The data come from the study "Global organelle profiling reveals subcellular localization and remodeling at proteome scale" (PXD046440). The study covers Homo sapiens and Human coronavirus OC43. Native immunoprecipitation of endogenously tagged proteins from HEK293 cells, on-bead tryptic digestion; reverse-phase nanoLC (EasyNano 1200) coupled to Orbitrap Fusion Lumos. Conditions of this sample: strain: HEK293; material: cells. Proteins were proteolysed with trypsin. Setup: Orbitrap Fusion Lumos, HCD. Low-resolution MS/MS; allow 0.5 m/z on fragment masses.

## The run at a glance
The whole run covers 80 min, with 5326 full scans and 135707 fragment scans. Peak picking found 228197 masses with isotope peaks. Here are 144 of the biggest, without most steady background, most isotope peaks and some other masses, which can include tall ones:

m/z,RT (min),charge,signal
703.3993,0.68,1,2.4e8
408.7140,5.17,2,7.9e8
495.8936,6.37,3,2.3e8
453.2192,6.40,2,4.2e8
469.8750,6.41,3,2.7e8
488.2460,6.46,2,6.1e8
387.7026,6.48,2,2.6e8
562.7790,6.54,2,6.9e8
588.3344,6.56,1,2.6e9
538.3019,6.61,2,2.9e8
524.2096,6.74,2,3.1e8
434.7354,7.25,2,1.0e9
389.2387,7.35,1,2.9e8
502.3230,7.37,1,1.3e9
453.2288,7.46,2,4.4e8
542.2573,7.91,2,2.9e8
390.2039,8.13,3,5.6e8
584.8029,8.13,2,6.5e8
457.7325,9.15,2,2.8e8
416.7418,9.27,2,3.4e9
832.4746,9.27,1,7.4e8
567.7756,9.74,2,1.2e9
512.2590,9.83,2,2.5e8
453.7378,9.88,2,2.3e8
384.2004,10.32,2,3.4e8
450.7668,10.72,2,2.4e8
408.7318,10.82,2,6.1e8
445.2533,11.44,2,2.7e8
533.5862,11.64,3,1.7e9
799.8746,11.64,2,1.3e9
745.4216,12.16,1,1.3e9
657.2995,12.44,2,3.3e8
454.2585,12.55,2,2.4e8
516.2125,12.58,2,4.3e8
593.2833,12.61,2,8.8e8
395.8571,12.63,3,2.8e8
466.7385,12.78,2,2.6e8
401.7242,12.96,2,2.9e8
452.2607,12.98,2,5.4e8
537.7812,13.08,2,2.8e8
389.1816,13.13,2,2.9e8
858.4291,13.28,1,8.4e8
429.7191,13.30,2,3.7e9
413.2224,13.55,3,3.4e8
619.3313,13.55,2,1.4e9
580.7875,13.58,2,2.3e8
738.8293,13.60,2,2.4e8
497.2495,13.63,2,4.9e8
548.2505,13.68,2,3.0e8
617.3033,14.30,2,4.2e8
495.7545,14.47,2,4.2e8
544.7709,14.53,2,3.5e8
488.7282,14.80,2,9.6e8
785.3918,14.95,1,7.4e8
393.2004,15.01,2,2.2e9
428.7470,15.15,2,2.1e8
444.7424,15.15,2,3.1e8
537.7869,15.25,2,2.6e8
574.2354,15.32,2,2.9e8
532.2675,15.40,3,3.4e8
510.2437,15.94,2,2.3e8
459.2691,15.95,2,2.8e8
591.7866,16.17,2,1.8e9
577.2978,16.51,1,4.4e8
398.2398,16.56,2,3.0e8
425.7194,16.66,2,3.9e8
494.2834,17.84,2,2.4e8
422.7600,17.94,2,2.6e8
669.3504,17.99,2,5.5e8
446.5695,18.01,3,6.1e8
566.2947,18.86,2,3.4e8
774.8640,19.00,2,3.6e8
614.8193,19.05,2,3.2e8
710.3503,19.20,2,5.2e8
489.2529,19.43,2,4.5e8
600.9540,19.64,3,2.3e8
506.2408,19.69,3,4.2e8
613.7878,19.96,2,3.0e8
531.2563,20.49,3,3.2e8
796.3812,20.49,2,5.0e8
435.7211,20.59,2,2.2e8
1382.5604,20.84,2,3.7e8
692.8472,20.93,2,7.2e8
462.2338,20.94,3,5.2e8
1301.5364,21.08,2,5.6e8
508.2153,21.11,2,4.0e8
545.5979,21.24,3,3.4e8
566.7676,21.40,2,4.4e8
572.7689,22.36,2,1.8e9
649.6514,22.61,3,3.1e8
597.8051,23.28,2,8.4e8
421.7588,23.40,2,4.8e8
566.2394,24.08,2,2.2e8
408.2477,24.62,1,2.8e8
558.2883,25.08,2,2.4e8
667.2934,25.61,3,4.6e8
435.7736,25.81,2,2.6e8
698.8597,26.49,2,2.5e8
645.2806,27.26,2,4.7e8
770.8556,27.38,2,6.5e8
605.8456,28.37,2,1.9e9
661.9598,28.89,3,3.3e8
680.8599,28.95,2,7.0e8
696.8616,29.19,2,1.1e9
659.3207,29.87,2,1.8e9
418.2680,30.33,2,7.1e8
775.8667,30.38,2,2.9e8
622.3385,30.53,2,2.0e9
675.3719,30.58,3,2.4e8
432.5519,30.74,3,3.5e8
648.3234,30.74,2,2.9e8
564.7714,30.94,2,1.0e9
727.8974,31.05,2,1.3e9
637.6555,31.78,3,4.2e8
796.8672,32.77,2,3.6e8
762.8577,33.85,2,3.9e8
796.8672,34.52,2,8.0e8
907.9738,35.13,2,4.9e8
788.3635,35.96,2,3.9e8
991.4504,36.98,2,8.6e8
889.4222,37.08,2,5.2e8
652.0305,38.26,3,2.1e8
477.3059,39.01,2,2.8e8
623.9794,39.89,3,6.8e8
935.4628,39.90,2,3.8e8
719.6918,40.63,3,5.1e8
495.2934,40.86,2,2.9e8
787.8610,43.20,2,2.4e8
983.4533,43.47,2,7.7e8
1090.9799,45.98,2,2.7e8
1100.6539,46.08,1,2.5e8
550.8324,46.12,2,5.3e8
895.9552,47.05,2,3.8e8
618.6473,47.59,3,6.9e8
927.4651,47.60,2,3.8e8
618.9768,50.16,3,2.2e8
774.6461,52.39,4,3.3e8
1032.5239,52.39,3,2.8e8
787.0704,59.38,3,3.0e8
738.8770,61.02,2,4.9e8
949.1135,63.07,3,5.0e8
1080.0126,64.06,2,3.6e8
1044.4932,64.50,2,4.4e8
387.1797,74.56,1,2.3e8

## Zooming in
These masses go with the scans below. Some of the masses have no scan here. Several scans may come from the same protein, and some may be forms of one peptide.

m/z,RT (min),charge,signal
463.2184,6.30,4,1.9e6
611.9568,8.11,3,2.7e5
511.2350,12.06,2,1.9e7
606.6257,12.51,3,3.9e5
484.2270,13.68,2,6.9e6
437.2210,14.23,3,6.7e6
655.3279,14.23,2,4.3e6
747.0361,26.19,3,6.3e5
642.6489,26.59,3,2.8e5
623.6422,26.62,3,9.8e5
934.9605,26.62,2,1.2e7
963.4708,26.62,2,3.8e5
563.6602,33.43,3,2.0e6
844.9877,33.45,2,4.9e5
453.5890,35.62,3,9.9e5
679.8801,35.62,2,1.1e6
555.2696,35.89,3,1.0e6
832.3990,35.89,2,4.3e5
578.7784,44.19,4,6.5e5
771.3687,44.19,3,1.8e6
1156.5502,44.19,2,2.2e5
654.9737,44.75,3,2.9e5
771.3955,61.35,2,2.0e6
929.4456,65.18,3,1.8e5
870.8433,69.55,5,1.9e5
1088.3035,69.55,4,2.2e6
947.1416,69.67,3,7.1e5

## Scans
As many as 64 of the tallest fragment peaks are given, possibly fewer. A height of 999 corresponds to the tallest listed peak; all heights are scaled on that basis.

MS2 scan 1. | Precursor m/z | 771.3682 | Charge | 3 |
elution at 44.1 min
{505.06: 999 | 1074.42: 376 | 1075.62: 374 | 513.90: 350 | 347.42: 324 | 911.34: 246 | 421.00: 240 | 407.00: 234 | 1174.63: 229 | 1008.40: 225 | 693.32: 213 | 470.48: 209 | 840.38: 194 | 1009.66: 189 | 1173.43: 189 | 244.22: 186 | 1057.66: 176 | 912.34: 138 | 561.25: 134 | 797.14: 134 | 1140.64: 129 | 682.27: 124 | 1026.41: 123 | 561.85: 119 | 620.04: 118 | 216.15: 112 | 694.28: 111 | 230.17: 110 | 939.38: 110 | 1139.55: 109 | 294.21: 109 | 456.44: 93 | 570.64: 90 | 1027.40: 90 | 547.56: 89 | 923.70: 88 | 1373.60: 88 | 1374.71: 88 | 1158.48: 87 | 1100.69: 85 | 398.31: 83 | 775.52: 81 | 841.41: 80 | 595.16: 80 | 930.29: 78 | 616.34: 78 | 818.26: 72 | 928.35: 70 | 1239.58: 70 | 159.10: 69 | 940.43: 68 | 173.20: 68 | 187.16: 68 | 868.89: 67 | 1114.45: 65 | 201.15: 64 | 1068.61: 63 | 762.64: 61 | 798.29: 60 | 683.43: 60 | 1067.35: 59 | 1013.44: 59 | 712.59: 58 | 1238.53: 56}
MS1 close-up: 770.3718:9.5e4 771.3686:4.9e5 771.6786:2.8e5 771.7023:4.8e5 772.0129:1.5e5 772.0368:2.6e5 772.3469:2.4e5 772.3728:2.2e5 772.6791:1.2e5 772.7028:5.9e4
Top candidate: RHLGNDFVSIVYNDSGEDFK, firm, 99%
Source protein: Tuberin (TSC2, P49815)
Annotated peaks:
- 595.16: y5
- 682.27: y6
- 911.34: y8
- 456.44: y8++
- 1074.42: y9
- 1173.43: y10
- 1373.60: y12
- 693.32: b6
- 347.42: b6++
- 840.38: b7
- 421.00: b7++
- 939.38: b8
- 470.48: b8++
- 1026.41: b9
- 513.90: b9++
- 1139.55: b10
- 570.64: b10++
- 1238.53: b11
- 620.04: b11++
- 1008.40: b9-H2O
- 294.21: y2 or b2
- 561.25: b5-NH3 or b10-H2O++
- 683.43: y6 13C
- 694.28: b6 13C
- 841.41: b7 13C
- 912.34: y8 13C
- 940.43: b8 13C
- 1027.40: b9 13C
- 1374.71: y12 13C

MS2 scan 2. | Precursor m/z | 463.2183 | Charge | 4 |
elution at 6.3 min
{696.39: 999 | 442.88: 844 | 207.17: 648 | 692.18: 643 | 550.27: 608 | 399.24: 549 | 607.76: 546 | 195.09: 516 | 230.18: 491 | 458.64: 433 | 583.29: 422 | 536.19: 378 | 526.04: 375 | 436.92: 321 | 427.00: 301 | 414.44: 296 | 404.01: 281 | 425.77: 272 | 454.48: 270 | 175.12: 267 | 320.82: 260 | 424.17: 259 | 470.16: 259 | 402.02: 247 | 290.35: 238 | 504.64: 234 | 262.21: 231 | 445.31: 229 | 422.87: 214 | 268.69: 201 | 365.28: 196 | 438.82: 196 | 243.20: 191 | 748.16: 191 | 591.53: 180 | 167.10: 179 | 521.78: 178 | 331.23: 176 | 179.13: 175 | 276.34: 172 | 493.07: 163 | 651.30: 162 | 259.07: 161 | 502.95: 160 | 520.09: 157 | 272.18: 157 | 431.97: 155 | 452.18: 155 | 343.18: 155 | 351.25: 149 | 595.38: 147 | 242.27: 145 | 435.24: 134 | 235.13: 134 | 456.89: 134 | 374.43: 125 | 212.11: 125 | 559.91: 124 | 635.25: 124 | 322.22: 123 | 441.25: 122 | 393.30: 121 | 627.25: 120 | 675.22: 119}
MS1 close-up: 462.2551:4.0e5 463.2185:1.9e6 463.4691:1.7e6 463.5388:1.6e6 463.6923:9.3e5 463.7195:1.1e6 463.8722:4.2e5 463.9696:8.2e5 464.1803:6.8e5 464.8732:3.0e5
Top candidate: QM[+15.9949]ALHANM[+15.9949]ASQVHHSR, firm, 99%
Source protein: Tuberin (TSC2, P49815)
Annotated peaks:
- 175.12: y1
- 262.21: y2
- 399.24: y3
- 536.19: y4
- 635.25: y5
- 627.25: y11++
- 259.07: b2-NH3
- 651.30: b6-NH3

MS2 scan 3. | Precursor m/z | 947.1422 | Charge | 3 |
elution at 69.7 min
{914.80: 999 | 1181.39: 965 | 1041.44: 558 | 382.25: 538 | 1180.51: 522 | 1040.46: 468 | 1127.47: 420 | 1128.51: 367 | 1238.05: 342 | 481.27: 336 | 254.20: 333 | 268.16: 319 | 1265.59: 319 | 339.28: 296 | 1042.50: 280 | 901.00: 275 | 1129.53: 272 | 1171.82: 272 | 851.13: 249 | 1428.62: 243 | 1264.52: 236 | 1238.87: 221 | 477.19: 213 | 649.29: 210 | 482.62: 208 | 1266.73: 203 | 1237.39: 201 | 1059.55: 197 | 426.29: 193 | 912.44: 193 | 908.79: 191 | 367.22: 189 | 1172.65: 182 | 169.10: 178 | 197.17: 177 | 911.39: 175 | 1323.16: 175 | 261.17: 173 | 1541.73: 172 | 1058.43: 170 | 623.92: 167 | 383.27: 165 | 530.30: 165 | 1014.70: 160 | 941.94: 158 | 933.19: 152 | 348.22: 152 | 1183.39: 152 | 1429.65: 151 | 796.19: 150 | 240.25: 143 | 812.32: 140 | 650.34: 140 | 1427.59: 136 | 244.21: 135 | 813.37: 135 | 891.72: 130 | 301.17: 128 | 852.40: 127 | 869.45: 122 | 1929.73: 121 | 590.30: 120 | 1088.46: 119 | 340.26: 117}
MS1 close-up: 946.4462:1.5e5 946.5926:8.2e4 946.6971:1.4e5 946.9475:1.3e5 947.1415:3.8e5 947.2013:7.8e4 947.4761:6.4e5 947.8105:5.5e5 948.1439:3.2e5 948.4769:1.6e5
Top candidate: VPGINPSFVFLQLYHSPFFGDESNK, firm, 99%
Source protein: Tuberin (TSC2, P49815)
Annotated peaks:
- 261.17: y2
- 348.22: y3
- 477.19: y4
- 649.29: y6
- 796.19: y7
- 1040.46: y9
- 1127.47: y10
- 1264.52: y11
- 1427.59: y12
- 1014.70: y17++
- 1088.46: y18++
- 1180.51: y20++
- 1237.39: y21++
- 197.17: b2
- 254.20: b3
- 367.22: b4
- 481.27: b5
- 812.32: b8
- 911.39: b9
- 1058.43: b10
- 244.21: y2-NH3
- 1041.44: b10-NH3
- 169.10: a2
- 339.28: a4
- 891.72: y15++ or b16-H2O++
- 1238.05: b22-NH3++ or b22-H2O++
- 1042.50: b10-NH3 13C
- 1128.51: y10 13C

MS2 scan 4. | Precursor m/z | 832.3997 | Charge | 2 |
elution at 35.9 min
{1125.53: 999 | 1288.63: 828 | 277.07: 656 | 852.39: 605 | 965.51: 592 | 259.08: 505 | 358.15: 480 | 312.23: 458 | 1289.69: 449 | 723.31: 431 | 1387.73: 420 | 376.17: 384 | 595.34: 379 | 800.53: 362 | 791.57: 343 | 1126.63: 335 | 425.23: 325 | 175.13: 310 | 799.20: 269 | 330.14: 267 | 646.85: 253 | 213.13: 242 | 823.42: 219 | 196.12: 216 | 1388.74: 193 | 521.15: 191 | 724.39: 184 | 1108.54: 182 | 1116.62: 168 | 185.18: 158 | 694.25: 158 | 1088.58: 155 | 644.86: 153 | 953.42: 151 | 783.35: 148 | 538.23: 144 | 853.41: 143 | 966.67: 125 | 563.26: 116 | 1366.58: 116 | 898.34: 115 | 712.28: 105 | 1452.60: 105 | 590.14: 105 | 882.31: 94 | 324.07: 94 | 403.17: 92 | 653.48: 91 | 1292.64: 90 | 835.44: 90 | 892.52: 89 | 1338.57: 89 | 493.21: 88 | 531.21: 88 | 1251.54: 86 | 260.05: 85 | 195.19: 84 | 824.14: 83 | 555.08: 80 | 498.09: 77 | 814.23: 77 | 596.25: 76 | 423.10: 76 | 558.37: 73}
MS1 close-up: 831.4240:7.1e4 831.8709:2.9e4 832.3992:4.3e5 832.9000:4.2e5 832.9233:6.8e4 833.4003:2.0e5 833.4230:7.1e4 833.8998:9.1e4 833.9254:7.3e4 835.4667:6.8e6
Top candidate: EM[+15.9949]VYC[+57.0215]LEQGLIHR, firm, 99%
Source protein: Tuberin (TSC2, P49815)
Annotated peaks:
- 175.13: y1
- 312.23: y2
- 425.23: y3
- 538.23: y4
- 595.34: y5
- 723.31: y6
- 852.39: y7
- 965.51: y8
- 1125.53: y9
- 563.26: y9++
- 1288.63: y10
- 644.86: y10++
- 1387.73: y11
- 694.25: y11++
- 277.07: b2
- 376.17: b3
- 835.44: y7-NH3
- 259.08: b2-H2O
- 358.15: b3-H2O
- 521.15: b4-H2O
- 1108.54: y9-NH3 or b9-H2O
- 823.42: p-H2O++
- 596.25: y5 13C
- 724.39: y6 13C
- 853.41: y7 13C
- 966.67: y8 13C
- 1126.63: y9 13C
- 1289.69: y10 13C
- 1388.74: y11 13C

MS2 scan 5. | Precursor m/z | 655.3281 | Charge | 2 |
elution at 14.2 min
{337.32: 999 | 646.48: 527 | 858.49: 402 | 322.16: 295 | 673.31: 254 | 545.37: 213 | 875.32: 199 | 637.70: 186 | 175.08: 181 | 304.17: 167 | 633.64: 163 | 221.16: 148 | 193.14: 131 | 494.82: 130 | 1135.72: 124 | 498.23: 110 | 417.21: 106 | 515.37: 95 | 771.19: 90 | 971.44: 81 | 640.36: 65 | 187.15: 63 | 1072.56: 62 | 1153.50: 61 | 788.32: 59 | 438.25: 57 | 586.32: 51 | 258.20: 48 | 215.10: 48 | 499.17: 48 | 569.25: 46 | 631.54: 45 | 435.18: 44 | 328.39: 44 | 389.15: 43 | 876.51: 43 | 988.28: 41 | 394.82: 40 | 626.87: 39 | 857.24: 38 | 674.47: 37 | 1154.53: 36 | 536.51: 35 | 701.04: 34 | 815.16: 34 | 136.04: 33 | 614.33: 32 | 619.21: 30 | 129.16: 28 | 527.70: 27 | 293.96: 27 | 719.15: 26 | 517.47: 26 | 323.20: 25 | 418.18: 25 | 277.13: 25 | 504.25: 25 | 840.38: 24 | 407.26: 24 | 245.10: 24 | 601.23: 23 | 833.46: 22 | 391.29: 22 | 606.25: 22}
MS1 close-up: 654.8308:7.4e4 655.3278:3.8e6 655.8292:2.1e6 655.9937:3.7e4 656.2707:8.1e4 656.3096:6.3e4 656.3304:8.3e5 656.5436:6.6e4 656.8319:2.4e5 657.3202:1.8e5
Top candidate: GYTISDSAPSRR, firm, 99%
Source protein: Tuberin (TSC2, P49815)
Annotated peaks:
- 175.08: y1
- 515.37: y4
- 586.32: y5
- 673.31: y6
- 337.32: y6++
- 788.32: y7
- 394.82: y7++
- 875.32: y8
- 438.25: y8++
- 494.82: y9++
- 545.37: y10++
- 626.87: y11++
- 221.16: b2
- 322.16: b3
- 435.18: b4
- 1135.72: b11
- 498.23: y4-NH3
- 569.25: y5-NH3
- 858.49: y8-NH3
- 971.44: y9-NH3
- 1072.56: y10-NH3
- 304.17: b3-H2O
- 417.21: b4-H2O
- 504.25: b5-H2O
- 619.21: b6-H2O
- 193.14: a2
- 407.26: a4
- 646.48: p-H2O++
- 136.04: imm(Y)
- 499.17: y4-NH3 13C
- 674.47: y6 13C
- 876.51: y8 13C

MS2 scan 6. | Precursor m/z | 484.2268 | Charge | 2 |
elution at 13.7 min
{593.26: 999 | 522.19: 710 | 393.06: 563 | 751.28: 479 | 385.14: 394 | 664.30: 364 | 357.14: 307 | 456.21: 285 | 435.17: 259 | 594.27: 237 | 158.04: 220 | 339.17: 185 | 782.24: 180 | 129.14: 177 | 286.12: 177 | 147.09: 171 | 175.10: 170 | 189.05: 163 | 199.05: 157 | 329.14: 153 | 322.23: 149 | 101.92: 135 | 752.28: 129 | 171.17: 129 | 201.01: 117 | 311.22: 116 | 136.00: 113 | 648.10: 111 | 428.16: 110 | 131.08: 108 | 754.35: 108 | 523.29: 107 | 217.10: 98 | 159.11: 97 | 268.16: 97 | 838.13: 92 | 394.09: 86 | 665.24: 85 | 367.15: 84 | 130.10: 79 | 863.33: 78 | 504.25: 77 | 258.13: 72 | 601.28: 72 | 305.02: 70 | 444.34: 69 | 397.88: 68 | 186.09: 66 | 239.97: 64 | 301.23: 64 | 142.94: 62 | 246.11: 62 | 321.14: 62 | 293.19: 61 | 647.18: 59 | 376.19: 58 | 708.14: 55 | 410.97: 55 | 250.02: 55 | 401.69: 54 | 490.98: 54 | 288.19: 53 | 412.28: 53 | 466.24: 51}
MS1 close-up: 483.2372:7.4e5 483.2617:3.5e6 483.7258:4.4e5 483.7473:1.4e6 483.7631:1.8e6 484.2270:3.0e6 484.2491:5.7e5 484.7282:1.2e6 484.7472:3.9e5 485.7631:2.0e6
Top candidate: ESSAAEAFR, firm, 99%
Source protein: Tuberin (TSC2, P49815)
Annotated peaks:
- 175.10: y1
- 322.23: y2
- 393.06: y3
- 522.19: y4
- 593.26: y5
- 664.30: y6
- 751.28: y7
- 217.10: b2
- 158.04: y1-NH3
- 504.25: y4-H2O
- 647.18: y6-NH3
- 199.05: b2-H2O
- 286.12: b3-H2O
- 357.14: b4-H2O
- 428.16: b5-H2O
- 101.92: a1
- 189.05: a2
- 394.09: y3 13C
- 523.29: y4 13C
- 594.27: y5 13C
- 665.24: y6 13C
- 752.28: y7 13C

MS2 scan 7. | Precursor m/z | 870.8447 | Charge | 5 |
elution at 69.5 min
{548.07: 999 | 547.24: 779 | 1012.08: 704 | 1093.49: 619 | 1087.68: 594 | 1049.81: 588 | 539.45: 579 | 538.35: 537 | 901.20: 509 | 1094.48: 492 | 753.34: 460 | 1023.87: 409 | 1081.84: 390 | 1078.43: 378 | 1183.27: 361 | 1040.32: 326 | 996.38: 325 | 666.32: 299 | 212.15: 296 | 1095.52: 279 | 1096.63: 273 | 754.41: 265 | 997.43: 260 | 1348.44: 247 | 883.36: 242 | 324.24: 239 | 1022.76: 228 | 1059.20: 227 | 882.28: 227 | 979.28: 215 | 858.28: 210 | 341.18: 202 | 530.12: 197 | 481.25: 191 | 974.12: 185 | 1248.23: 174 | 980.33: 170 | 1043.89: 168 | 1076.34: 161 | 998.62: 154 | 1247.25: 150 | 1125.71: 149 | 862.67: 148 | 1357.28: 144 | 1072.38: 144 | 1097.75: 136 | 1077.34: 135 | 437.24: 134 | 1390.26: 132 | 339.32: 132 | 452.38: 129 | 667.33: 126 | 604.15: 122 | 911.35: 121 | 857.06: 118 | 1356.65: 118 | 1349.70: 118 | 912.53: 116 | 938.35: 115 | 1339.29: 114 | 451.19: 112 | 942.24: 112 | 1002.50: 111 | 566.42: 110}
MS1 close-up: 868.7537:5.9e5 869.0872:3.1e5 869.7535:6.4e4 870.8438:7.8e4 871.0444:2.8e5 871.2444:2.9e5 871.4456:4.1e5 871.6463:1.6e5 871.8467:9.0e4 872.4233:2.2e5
Top candidate: VPGINPSFVFLQLYHSPFFGDESNKPILLPNESQSFER, good, 90%
Source protein: Tuberin (TSC2, P49815)
Annotated peaks:
- 451.19: y3
- 538.35: y4
- 666.32: y5
- 753.34: y6
- 882.28: y7
- 996.38: y8
- 1093.49: y9
- 547.24: y9++
- 481.25: b5
- 911.35: b9
- 857.06: b15++
- 1022.76: b18++
- 1349.70: b36+++
- 667.33: y5 13C
- 754.41: y6 13C
- 997.43: y8 13C
- 1094.48: y9 13C

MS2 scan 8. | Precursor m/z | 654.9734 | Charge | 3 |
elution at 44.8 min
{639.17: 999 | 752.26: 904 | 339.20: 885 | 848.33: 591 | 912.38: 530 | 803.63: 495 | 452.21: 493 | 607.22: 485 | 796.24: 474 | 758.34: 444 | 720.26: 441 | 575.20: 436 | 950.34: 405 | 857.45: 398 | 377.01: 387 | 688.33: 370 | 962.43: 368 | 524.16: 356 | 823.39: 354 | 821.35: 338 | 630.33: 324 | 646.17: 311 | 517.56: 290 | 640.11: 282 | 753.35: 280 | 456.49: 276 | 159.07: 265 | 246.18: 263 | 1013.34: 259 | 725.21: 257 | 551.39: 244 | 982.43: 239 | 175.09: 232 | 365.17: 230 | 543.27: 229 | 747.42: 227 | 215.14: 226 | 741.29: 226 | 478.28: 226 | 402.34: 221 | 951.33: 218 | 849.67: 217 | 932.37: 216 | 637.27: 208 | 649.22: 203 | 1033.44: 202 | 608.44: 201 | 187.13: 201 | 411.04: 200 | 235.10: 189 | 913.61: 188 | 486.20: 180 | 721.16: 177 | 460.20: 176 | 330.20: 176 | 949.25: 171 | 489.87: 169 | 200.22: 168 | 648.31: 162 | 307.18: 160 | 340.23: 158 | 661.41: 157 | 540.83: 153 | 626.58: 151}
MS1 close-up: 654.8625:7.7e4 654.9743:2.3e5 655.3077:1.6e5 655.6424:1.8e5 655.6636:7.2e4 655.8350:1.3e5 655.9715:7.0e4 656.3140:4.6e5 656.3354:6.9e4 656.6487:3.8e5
Top candidate: NLHLELTETC[+57.0215]LDM[+15.9949]MAR, fair, 75%; else NLHLELTETC[+57.0215]LDMM[+15.9949]AR, speculative, 25%
Same sequence; the site is what is uncertain.
Source protein: Tuberin (TSC2, P49815)
Annotated peaks for the first candidate:
- 175.09: y1
- 246.18: y2
- 377.01: y3
- 524.16: y4
- 639.17: y5
- 752.26: y6
- 912.38: y7
- 1013.34: y8
- 365.17: b3
- 478.28: b4
- 607.22: b5
- 821.35: b7
- 411.04: b7++
- 950.34: b8
- 460.20: b4-H2O
- 932.37: b8-H2O
- 1033.44: b9-H2O
- 720.26: b6 or b12++
- 649.22: p-H2O+++
- 640.11: y5 13C
- 753.35: y6 13C
- 951.33: b8 13C

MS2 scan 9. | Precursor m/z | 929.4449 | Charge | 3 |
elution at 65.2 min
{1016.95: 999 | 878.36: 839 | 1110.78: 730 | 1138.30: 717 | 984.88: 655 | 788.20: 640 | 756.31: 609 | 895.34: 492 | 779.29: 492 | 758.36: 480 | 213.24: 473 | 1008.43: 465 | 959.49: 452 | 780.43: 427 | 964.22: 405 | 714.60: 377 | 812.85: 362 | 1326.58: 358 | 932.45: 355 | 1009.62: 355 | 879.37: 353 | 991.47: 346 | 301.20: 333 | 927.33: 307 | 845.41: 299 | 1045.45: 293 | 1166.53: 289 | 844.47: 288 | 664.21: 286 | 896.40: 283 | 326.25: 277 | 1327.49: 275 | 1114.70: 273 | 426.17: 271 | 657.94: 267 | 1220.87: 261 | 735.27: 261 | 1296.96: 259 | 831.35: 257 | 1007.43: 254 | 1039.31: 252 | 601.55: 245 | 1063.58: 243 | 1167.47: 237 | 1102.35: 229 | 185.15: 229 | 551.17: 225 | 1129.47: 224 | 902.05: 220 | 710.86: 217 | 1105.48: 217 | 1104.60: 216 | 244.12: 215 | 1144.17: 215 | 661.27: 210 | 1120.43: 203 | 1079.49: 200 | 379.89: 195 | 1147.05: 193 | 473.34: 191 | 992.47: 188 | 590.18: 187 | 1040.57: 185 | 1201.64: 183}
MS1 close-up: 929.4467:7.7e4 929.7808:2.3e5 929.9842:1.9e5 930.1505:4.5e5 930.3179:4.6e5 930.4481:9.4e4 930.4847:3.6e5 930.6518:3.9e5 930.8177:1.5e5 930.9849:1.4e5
Top candidate: VLIFTSPC[+57.0215]SVDQLC[+57.0215]SALC[+57.0215]SM[+15.9949]LSGPK, firm, 99%
Source protein: Tuberin (TSC2, P49815)
Annotated peaks:
- 244.12: y2
- 301.20: y3
- 735.27: y7
- 895.34: y8
- 1008.43: y9
- 1079.49: y10
- 1166.53: y11
- 1326.58: y12
- 664.21: y12++
- 1063.58: y19++
- 213.24: b2
- 326.25: b3
- 473.34: b4
- 661.27: b6
- 758.36: b7
- 379.89: b7++
- 1104.60: b10
- 878.36: y8-NH3
- 991.47: y9-NH3
- 1201.64: b11-H2O
- 845.41: b15-H2O++
- 185.15: a2
- 879.37: y8-NH3 13C
- 896.40: y8 13C
- 992.47: y9-NH3 13C
- 1009.62: y9 13C
- 1167.47: y11 13C
- 1327.49: y12 13C

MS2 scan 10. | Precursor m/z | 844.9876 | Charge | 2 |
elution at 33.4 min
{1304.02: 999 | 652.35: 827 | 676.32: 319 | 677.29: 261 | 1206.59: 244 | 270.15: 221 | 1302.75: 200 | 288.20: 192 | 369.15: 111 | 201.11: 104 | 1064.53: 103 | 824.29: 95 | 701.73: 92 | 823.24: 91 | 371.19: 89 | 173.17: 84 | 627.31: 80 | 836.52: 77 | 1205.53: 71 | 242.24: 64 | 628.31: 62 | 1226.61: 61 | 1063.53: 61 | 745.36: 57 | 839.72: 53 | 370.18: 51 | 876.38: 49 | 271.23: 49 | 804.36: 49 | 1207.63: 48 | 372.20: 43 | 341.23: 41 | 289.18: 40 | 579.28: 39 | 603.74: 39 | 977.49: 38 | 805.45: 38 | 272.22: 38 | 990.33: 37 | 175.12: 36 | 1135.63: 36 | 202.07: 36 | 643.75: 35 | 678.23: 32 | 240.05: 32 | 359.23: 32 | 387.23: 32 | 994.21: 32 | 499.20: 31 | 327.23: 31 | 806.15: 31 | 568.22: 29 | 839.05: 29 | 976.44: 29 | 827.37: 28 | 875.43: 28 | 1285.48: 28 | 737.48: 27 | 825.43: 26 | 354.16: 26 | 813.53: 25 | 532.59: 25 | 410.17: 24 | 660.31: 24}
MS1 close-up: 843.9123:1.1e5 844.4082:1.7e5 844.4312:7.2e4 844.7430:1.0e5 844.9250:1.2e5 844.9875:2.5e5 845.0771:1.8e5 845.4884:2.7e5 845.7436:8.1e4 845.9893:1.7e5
Top candidate: SLSVPAASTAKPPPLPR, firm, 99%
Source protein: Tuberin (TSC2, P49815)
Annotated peaks:
- 175.12: y1
- 579.28: y5
- 676.32: y6
- 804.36: y7
- 875.43: y8
- 1063.53: y10
- 1302.75: y13
- 652.35: y13++
- 701.73: y14++
- 201.11: b2
- 288.20: b3
- 387.23: b4
- 1207.63: b13
- 270.15: b3-H2O
- 369.15: b4-H2O
- 173.17: a2
- 359.23: a4

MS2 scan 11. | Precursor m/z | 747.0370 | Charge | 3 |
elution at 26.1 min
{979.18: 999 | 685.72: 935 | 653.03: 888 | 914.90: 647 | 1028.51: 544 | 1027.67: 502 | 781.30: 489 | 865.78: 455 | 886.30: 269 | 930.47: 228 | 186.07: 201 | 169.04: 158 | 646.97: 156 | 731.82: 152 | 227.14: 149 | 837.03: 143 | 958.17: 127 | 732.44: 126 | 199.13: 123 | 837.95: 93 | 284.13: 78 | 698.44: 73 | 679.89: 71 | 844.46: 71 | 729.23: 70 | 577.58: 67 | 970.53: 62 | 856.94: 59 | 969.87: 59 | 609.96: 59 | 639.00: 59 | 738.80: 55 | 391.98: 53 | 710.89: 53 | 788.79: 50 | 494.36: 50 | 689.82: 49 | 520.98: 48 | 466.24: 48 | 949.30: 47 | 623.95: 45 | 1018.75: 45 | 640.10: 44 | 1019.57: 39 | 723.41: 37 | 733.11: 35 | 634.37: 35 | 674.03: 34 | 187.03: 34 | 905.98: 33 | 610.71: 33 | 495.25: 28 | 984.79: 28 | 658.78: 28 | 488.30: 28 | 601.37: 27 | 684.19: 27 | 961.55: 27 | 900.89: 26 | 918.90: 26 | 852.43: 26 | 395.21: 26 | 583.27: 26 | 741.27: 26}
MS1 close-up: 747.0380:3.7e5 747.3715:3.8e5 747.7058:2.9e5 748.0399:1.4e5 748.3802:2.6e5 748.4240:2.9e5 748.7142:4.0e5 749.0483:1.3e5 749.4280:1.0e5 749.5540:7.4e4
Top candidate: GQPEGPLPSSSPRS[+79.9663]PSGLRPR, speculative, 30%; else GQPEGPLPSSS[+79.9663]PRSPSGLRPR, speculative, 30%; else GQPEGPLPSS[+79.9663]SPRSPSGLRPR, speculative, 10%; else GQPEGPLPSSSPRSPS[+79.9663]GLRPR, speculative, 5%; else something else, speculative, 25%
Same sequence; the site is what is uncertain.
Source protein: Tuberin (TSC2, P49815), if the peptide is right
Annotated peaks for the first candidate:
- 732.44: y13++
- 781.30: y14++
- 886.30: y16++
- 914.90: y17++
- 979.18: y18++
- 1027.67: y19++
- 186.07: b2
- 837.03: y16-H3PO4++
- 865.78: y17-H3PO4++
- 930.47: y18-H3PO4++
- 169.04: b2-NH3
- 653.03: y18+++ or y19-H3PO4+++
- 685.72: y19+++ or y6

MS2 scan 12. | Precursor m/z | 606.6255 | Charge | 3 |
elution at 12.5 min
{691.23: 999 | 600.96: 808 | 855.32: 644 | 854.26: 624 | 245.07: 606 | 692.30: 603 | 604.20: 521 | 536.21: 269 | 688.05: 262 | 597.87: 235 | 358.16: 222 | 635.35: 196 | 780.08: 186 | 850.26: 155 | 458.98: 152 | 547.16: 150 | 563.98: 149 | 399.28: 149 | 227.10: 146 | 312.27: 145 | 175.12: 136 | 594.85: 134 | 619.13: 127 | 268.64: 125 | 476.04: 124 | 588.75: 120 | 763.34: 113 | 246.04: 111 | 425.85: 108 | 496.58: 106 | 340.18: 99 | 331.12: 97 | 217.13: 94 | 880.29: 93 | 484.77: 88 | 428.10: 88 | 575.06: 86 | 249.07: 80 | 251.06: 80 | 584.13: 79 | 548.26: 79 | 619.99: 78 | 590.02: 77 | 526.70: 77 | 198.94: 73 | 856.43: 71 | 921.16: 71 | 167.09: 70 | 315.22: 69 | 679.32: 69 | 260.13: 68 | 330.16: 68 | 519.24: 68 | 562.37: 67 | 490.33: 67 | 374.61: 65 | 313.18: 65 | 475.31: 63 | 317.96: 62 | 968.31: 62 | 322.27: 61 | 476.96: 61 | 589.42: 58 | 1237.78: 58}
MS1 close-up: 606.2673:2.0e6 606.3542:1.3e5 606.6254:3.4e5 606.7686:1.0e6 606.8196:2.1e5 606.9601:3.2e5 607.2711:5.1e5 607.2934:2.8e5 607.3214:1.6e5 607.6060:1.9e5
Relative to scan 2, the neutral mass is about 31.99 Da lighter. Shared peaks include that scan's y1, y3, y4 and y5.
Top candidate: QMALHANMASQVHHSR, firm, 99%
Source protein: Tuberin (TSC2, P49815)
Annotated peaks:
- 175.12: y1
- 399.28: y3
- 536.21: y4
- 268.64: y4++
- 635.35: y5
- 763.34: y6
- 850.26: y7
- 425.85: y7++
- 526.70: y9++
- 1237.78: y11
- 619.13: y11++
- 688.05: y12++
- 458.98: y12+++
- 496.58: y13+++
- 780.08: y14++
- 260.13: b2
- 331.12: b3
- 968.31: b9
- 484.77: b9++
- 245.07: y2-NH3
- 600.96: p-H2O+++

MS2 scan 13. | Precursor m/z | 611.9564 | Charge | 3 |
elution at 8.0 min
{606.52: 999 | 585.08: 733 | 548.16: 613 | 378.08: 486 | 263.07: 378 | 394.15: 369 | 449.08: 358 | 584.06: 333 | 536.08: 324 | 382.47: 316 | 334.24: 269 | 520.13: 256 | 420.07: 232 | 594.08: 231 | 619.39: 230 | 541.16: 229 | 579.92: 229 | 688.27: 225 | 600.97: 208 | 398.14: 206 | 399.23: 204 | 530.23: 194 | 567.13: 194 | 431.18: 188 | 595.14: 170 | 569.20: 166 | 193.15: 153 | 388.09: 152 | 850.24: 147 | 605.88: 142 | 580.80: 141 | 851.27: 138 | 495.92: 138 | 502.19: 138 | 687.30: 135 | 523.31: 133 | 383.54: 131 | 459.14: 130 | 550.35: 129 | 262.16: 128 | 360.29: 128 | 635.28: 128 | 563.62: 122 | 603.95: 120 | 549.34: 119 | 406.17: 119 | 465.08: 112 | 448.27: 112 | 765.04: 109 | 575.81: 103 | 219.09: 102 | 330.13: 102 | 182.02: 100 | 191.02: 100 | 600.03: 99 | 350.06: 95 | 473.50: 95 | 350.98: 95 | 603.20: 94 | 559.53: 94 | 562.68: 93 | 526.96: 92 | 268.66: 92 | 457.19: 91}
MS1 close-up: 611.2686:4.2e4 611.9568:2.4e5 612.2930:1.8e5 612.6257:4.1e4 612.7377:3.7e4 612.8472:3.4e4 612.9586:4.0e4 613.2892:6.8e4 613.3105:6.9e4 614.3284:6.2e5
Relative to scan 2, this peptide measures about 16.00 Da lighter. The peaks in common include that scan's y2 and y5. Moved by the same mass, divided by the ion's charge: scan 2's y11++ to 619.39.
Top candidate: QM[+15.9949]ALHANMASQVHHSR, firm, 98%
Source protein: Tuberin (TSC2, P49815)
Annotated peaks:
- 262.16: y2
- 635.28: y5
- 382.47: y6++
- 850.24: y7
- 526.96: y9++
- 584.06: y10++
- 619.39: y11++
- 457.19: b8++
- 330.13: b3-NH3
- 536.08: y4 or b10++

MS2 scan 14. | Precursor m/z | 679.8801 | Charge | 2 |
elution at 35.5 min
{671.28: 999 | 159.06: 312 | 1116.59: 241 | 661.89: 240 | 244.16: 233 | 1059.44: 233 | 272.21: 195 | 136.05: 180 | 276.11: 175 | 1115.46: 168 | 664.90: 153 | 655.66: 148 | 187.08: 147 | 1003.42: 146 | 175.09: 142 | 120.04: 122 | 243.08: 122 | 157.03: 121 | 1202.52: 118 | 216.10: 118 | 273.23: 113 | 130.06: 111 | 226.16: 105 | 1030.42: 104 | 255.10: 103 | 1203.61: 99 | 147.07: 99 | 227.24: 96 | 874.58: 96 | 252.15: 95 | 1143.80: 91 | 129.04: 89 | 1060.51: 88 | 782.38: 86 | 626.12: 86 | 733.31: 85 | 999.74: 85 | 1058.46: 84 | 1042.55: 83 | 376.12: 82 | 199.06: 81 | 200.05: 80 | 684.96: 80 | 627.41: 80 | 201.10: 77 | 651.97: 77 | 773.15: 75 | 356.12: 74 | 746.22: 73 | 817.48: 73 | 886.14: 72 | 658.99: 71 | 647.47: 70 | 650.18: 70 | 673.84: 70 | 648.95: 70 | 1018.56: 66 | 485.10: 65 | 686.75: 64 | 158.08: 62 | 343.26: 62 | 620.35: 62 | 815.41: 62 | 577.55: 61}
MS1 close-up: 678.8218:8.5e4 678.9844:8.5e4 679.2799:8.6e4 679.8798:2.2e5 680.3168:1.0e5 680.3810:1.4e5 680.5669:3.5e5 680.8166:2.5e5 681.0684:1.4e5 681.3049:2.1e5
Top candidate: RSPVGEFLLAGGR, firm, 99%
Source protein: Tuberin (TSC2, P49815)
Annotated peaks:
- 175.09: y1
- 733.31: y7
- 1018.56: y10
- 1115.46: y11
- 1202.52: y12
- 244.16: b2
- 626.12: b6
- 773.15: b7
- 157.03: y1-H2O
- 343.26: y4-NH3
- 226.16: b2-H2O
- 129.04: a1
- 216.10: a2
- 1042.55: a10
- 671.28: p-H2O++
- 120.04: imm(F)
- 1203.61: y12 13C

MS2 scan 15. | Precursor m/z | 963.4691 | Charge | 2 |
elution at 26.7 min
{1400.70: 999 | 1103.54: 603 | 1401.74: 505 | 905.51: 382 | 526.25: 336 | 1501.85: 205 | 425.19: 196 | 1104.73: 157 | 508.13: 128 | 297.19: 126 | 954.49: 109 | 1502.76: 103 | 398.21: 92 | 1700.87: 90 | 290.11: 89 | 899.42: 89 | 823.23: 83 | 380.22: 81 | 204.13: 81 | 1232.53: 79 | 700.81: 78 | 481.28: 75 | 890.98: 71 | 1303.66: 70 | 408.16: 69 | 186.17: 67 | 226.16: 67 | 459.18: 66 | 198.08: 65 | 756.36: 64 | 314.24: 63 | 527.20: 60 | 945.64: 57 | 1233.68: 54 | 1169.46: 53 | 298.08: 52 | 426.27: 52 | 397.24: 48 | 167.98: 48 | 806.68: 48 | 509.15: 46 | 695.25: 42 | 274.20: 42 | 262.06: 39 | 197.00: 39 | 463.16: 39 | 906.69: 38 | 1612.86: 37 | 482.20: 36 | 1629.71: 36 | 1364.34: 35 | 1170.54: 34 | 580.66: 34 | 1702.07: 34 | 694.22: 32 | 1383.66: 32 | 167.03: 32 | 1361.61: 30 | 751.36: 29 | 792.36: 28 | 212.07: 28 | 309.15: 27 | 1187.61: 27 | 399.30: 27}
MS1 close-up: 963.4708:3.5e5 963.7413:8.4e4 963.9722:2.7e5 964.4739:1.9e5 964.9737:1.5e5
Top candidate: [+57.0215]-APAQTPAEPTPGYEVGQR, good, 85%; else something else, speculative, 15%
Source protein: Tuberin (TSC2, P49815)
Annotated peaks:
- 459.18: y4
- 751.36: y6
- 905.51: y8
- 1103.54: y10
- 1232.53: y11
- 1303.66: y12
- 1400.70: y13
- 700.81: y13++
- 1501.85: y14
- 1629.71: y15
- 1700.87: y16
- 899.42: y17++
- 226.16: b2
- 297.19: b3
- 425.19: b4
- 526.25: b5
- 823.23: b8
- 1383.66: y13-NH3
- 1612.86: y15-NH3
- 408.16: b4-NH3
- 508.13: b5-H2O
- 198.08: a2
- 397.24: a4
- 954.49: p-H2O++
- 426.27: b4 13C
- 527.20: b5 13C
- 906.69: y8 13C
- 1104.73: y10 13C
- 1233.68: y11 13C
- 1401.74: y13 13C
- 1502.76: y14 13C
- 1702.07: y16 13C

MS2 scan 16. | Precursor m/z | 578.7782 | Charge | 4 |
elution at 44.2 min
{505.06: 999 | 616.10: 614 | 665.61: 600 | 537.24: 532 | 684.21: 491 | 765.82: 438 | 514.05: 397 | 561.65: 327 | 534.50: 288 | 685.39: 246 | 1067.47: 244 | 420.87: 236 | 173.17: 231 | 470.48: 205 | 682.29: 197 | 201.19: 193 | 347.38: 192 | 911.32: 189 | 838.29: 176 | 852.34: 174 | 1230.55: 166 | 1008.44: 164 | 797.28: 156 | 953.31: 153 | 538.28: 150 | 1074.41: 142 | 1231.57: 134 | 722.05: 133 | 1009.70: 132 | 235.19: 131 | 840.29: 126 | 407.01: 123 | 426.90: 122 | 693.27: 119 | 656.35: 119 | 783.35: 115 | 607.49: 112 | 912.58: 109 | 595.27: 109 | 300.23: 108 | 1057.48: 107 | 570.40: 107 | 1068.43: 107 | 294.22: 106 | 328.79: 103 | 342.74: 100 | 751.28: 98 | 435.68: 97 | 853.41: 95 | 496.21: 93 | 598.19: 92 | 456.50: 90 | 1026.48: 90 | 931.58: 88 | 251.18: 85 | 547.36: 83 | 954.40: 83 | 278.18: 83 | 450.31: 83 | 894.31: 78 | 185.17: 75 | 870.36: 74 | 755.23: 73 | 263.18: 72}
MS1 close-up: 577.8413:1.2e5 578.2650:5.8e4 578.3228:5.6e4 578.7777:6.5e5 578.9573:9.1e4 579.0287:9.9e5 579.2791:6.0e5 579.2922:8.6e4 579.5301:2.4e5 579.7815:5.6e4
Top candidate: no confident match

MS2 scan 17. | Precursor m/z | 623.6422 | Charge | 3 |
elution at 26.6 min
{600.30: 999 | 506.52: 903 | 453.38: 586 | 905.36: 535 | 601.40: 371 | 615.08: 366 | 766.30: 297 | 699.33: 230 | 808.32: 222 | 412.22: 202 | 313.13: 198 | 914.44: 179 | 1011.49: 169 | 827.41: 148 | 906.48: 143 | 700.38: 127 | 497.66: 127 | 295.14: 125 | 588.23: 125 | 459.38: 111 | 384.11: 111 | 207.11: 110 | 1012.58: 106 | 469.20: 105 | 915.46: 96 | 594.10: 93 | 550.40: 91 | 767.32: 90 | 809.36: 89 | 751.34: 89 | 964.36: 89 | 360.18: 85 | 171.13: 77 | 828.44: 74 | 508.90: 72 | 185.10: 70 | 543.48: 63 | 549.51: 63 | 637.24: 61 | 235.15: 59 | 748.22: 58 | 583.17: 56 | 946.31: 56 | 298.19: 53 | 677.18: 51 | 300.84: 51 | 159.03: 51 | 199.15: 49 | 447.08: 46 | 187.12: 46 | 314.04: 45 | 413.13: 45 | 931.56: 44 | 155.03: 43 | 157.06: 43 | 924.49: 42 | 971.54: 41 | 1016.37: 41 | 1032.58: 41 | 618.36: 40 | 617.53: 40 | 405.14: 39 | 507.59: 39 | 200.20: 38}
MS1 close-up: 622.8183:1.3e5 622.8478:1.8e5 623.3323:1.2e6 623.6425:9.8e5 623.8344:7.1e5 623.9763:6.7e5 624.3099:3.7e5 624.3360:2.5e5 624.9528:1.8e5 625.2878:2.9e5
Against scan 15, this peptide measures about 57.02 Da lighter. The peaks in common include scan 15's y6 and y8. Shifted by that mass: scan 15's b5 to 469.20, b8 to 766.30.
Top candidate: APAQTPAEPTPGYEVGQR, firm, 99%
Source protein: Tuberin (TSC2, P49815)
Annotated peaks:
- 360.18: y3
- 588.23: y5
- 295.14: y5++
- 751.34: y6
- 808.32: y7
- 905.36: y8
- 453.38: y8++
- 469.20: b5
- 637.24: b7
- 766.30: b8
- 964.36: b10
- 157.06: y1-H2O
- 748.22: b8-H2O
- 767.32: b8 13C
- 809.36: y7 13C
- 906.48: y8 13C

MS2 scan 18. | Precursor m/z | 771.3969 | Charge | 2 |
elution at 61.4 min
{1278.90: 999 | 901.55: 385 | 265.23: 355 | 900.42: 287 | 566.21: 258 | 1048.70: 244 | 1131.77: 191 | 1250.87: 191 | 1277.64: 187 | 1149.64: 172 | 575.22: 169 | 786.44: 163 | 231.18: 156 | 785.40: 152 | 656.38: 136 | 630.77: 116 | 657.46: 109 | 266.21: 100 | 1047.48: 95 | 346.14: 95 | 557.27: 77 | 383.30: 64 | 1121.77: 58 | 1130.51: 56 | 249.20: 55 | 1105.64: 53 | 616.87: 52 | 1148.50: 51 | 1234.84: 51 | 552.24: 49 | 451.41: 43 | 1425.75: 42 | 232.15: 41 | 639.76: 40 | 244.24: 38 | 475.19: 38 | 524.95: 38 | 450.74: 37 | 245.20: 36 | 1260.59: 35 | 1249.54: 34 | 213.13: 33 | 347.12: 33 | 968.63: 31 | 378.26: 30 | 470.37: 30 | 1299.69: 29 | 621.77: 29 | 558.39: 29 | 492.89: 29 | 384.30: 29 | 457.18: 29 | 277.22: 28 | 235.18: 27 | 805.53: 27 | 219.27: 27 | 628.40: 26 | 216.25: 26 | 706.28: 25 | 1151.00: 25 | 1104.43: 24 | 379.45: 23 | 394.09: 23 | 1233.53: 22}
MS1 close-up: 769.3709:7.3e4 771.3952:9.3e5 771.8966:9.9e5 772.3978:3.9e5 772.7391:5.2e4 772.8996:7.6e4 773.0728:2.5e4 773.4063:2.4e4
Top candidate: RLISSVEDFTEFV, firm, 99%
Source protein: Tuberin (TSC2, P49815)
Annotated peaks:
- 265.23: y2
- 394.09: y3
- 383.30: b3
- 470.37: b4
- 557.27: b5
- 656.38: b6
- 785.40: b7
- 900.42: b8
- 1047.48: b9
- 1148.50: b10
- 575.22: b10++
- 1277.64: b11
- 1130.51: b10-H2O
- 1260.59: b11-NH3
- 628.40: a6
- 558.39: b5 13C

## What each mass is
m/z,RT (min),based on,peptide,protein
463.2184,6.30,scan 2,QM[+15.9949]ALHANM[+15.9949]ASQVHHSR,TSC2
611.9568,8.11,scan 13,QM[+15.9949]ALHANMASQVHHSR,TSC2
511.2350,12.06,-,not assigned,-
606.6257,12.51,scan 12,QMALHANMASQVHHSR,TSC2
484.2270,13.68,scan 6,ESSAAEAFR,TSC2
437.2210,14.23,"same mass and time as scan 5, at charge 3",GYTISDSAPSRR,TSC2
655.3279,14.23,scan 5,GYTISDSAPSRR,TSC2
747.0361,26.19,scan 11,GQPEGPLPSSSPRS[+79.9663]PSGLRPR (only a guess),"TSC2, if the peptide is right"
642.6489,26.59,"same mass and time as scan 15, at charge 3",[+57.0215]-APAQTPAEPTPGYEVGQR,TSC2
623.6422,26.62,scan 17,APAQTPAEPTPGYEVGQR,TSC2
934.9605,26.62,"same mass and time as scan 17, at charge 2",APAQTPAEPTPGYEVGQR,TSC2
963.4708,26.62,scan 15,[+57.0215]-APAQTPAEPTPGYEVGQR,TSC2
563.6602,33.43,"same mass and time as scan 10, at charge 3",SLSVPAASTAKPPPLPR,TSC2
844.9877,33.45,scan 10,SLSVPAASTAKPPPLPR,TSC2
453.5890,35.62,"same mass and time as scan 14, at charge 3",RSPVGEFLLAGGR,TSC2
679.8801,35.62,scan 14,RSPVGEFLLAGGR,TSC2
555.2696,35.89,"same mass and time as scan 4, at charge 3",EM[+15.9949]VYC[+57.0215]LEQGLIHR,TSC2
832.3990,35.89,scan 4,EM[+15.9949]VYC[+57.0215]LEQGLIHR,TSC2
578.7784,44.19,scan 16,not assigned,-
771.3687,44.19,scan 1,RHLGNDFVSIVYNDSGEDFK,TSC2
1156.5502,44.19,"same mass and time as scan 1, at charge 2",RHLGNDFVSIVYNDSGEDFK,TSC2
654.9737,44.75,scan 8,NLHLELTETC[+57.0215]LDM[+15.9949]MAR (site uncertain),TSC2
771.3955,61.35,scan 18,RLISSVEDFTEFV,TSC2
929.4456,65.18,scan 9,VLIFTSPC[+57.0215]SVDQLC[+57.0215]SALC[+57.0215]SM[+15.9949]LSGPK,TSC2
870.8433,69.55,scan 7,VPGINPSFVFLQLYHSPFFGDESNKPILLPNESQSFER,TSC2
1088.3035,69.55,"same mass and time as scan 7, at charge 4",VPGINPSFVFLQLYHSPFFGDESNKPILLPNESQSFER,TSC2
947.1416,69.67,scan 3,VPGINPSFVFLQLYHSPFFGDESNK,TSC2

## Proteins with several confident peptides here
- Scans 1, 2, 3, 4, 5, 6, 7, 8, 9, 10, 12, 13, 14, 15, 17 and 18: 13 peptides of Tuberin (TSC2, P49815). These scans cover residues 721-745, 787-799, 968-976, 1017-1032, 1044-1056, 1252-1268, 1460-1471, 1492-1529, 1639-1658, 1714-1729, 1776-1793 and 1795-1807 of its 1807 residues. Scan 11 may belong here too.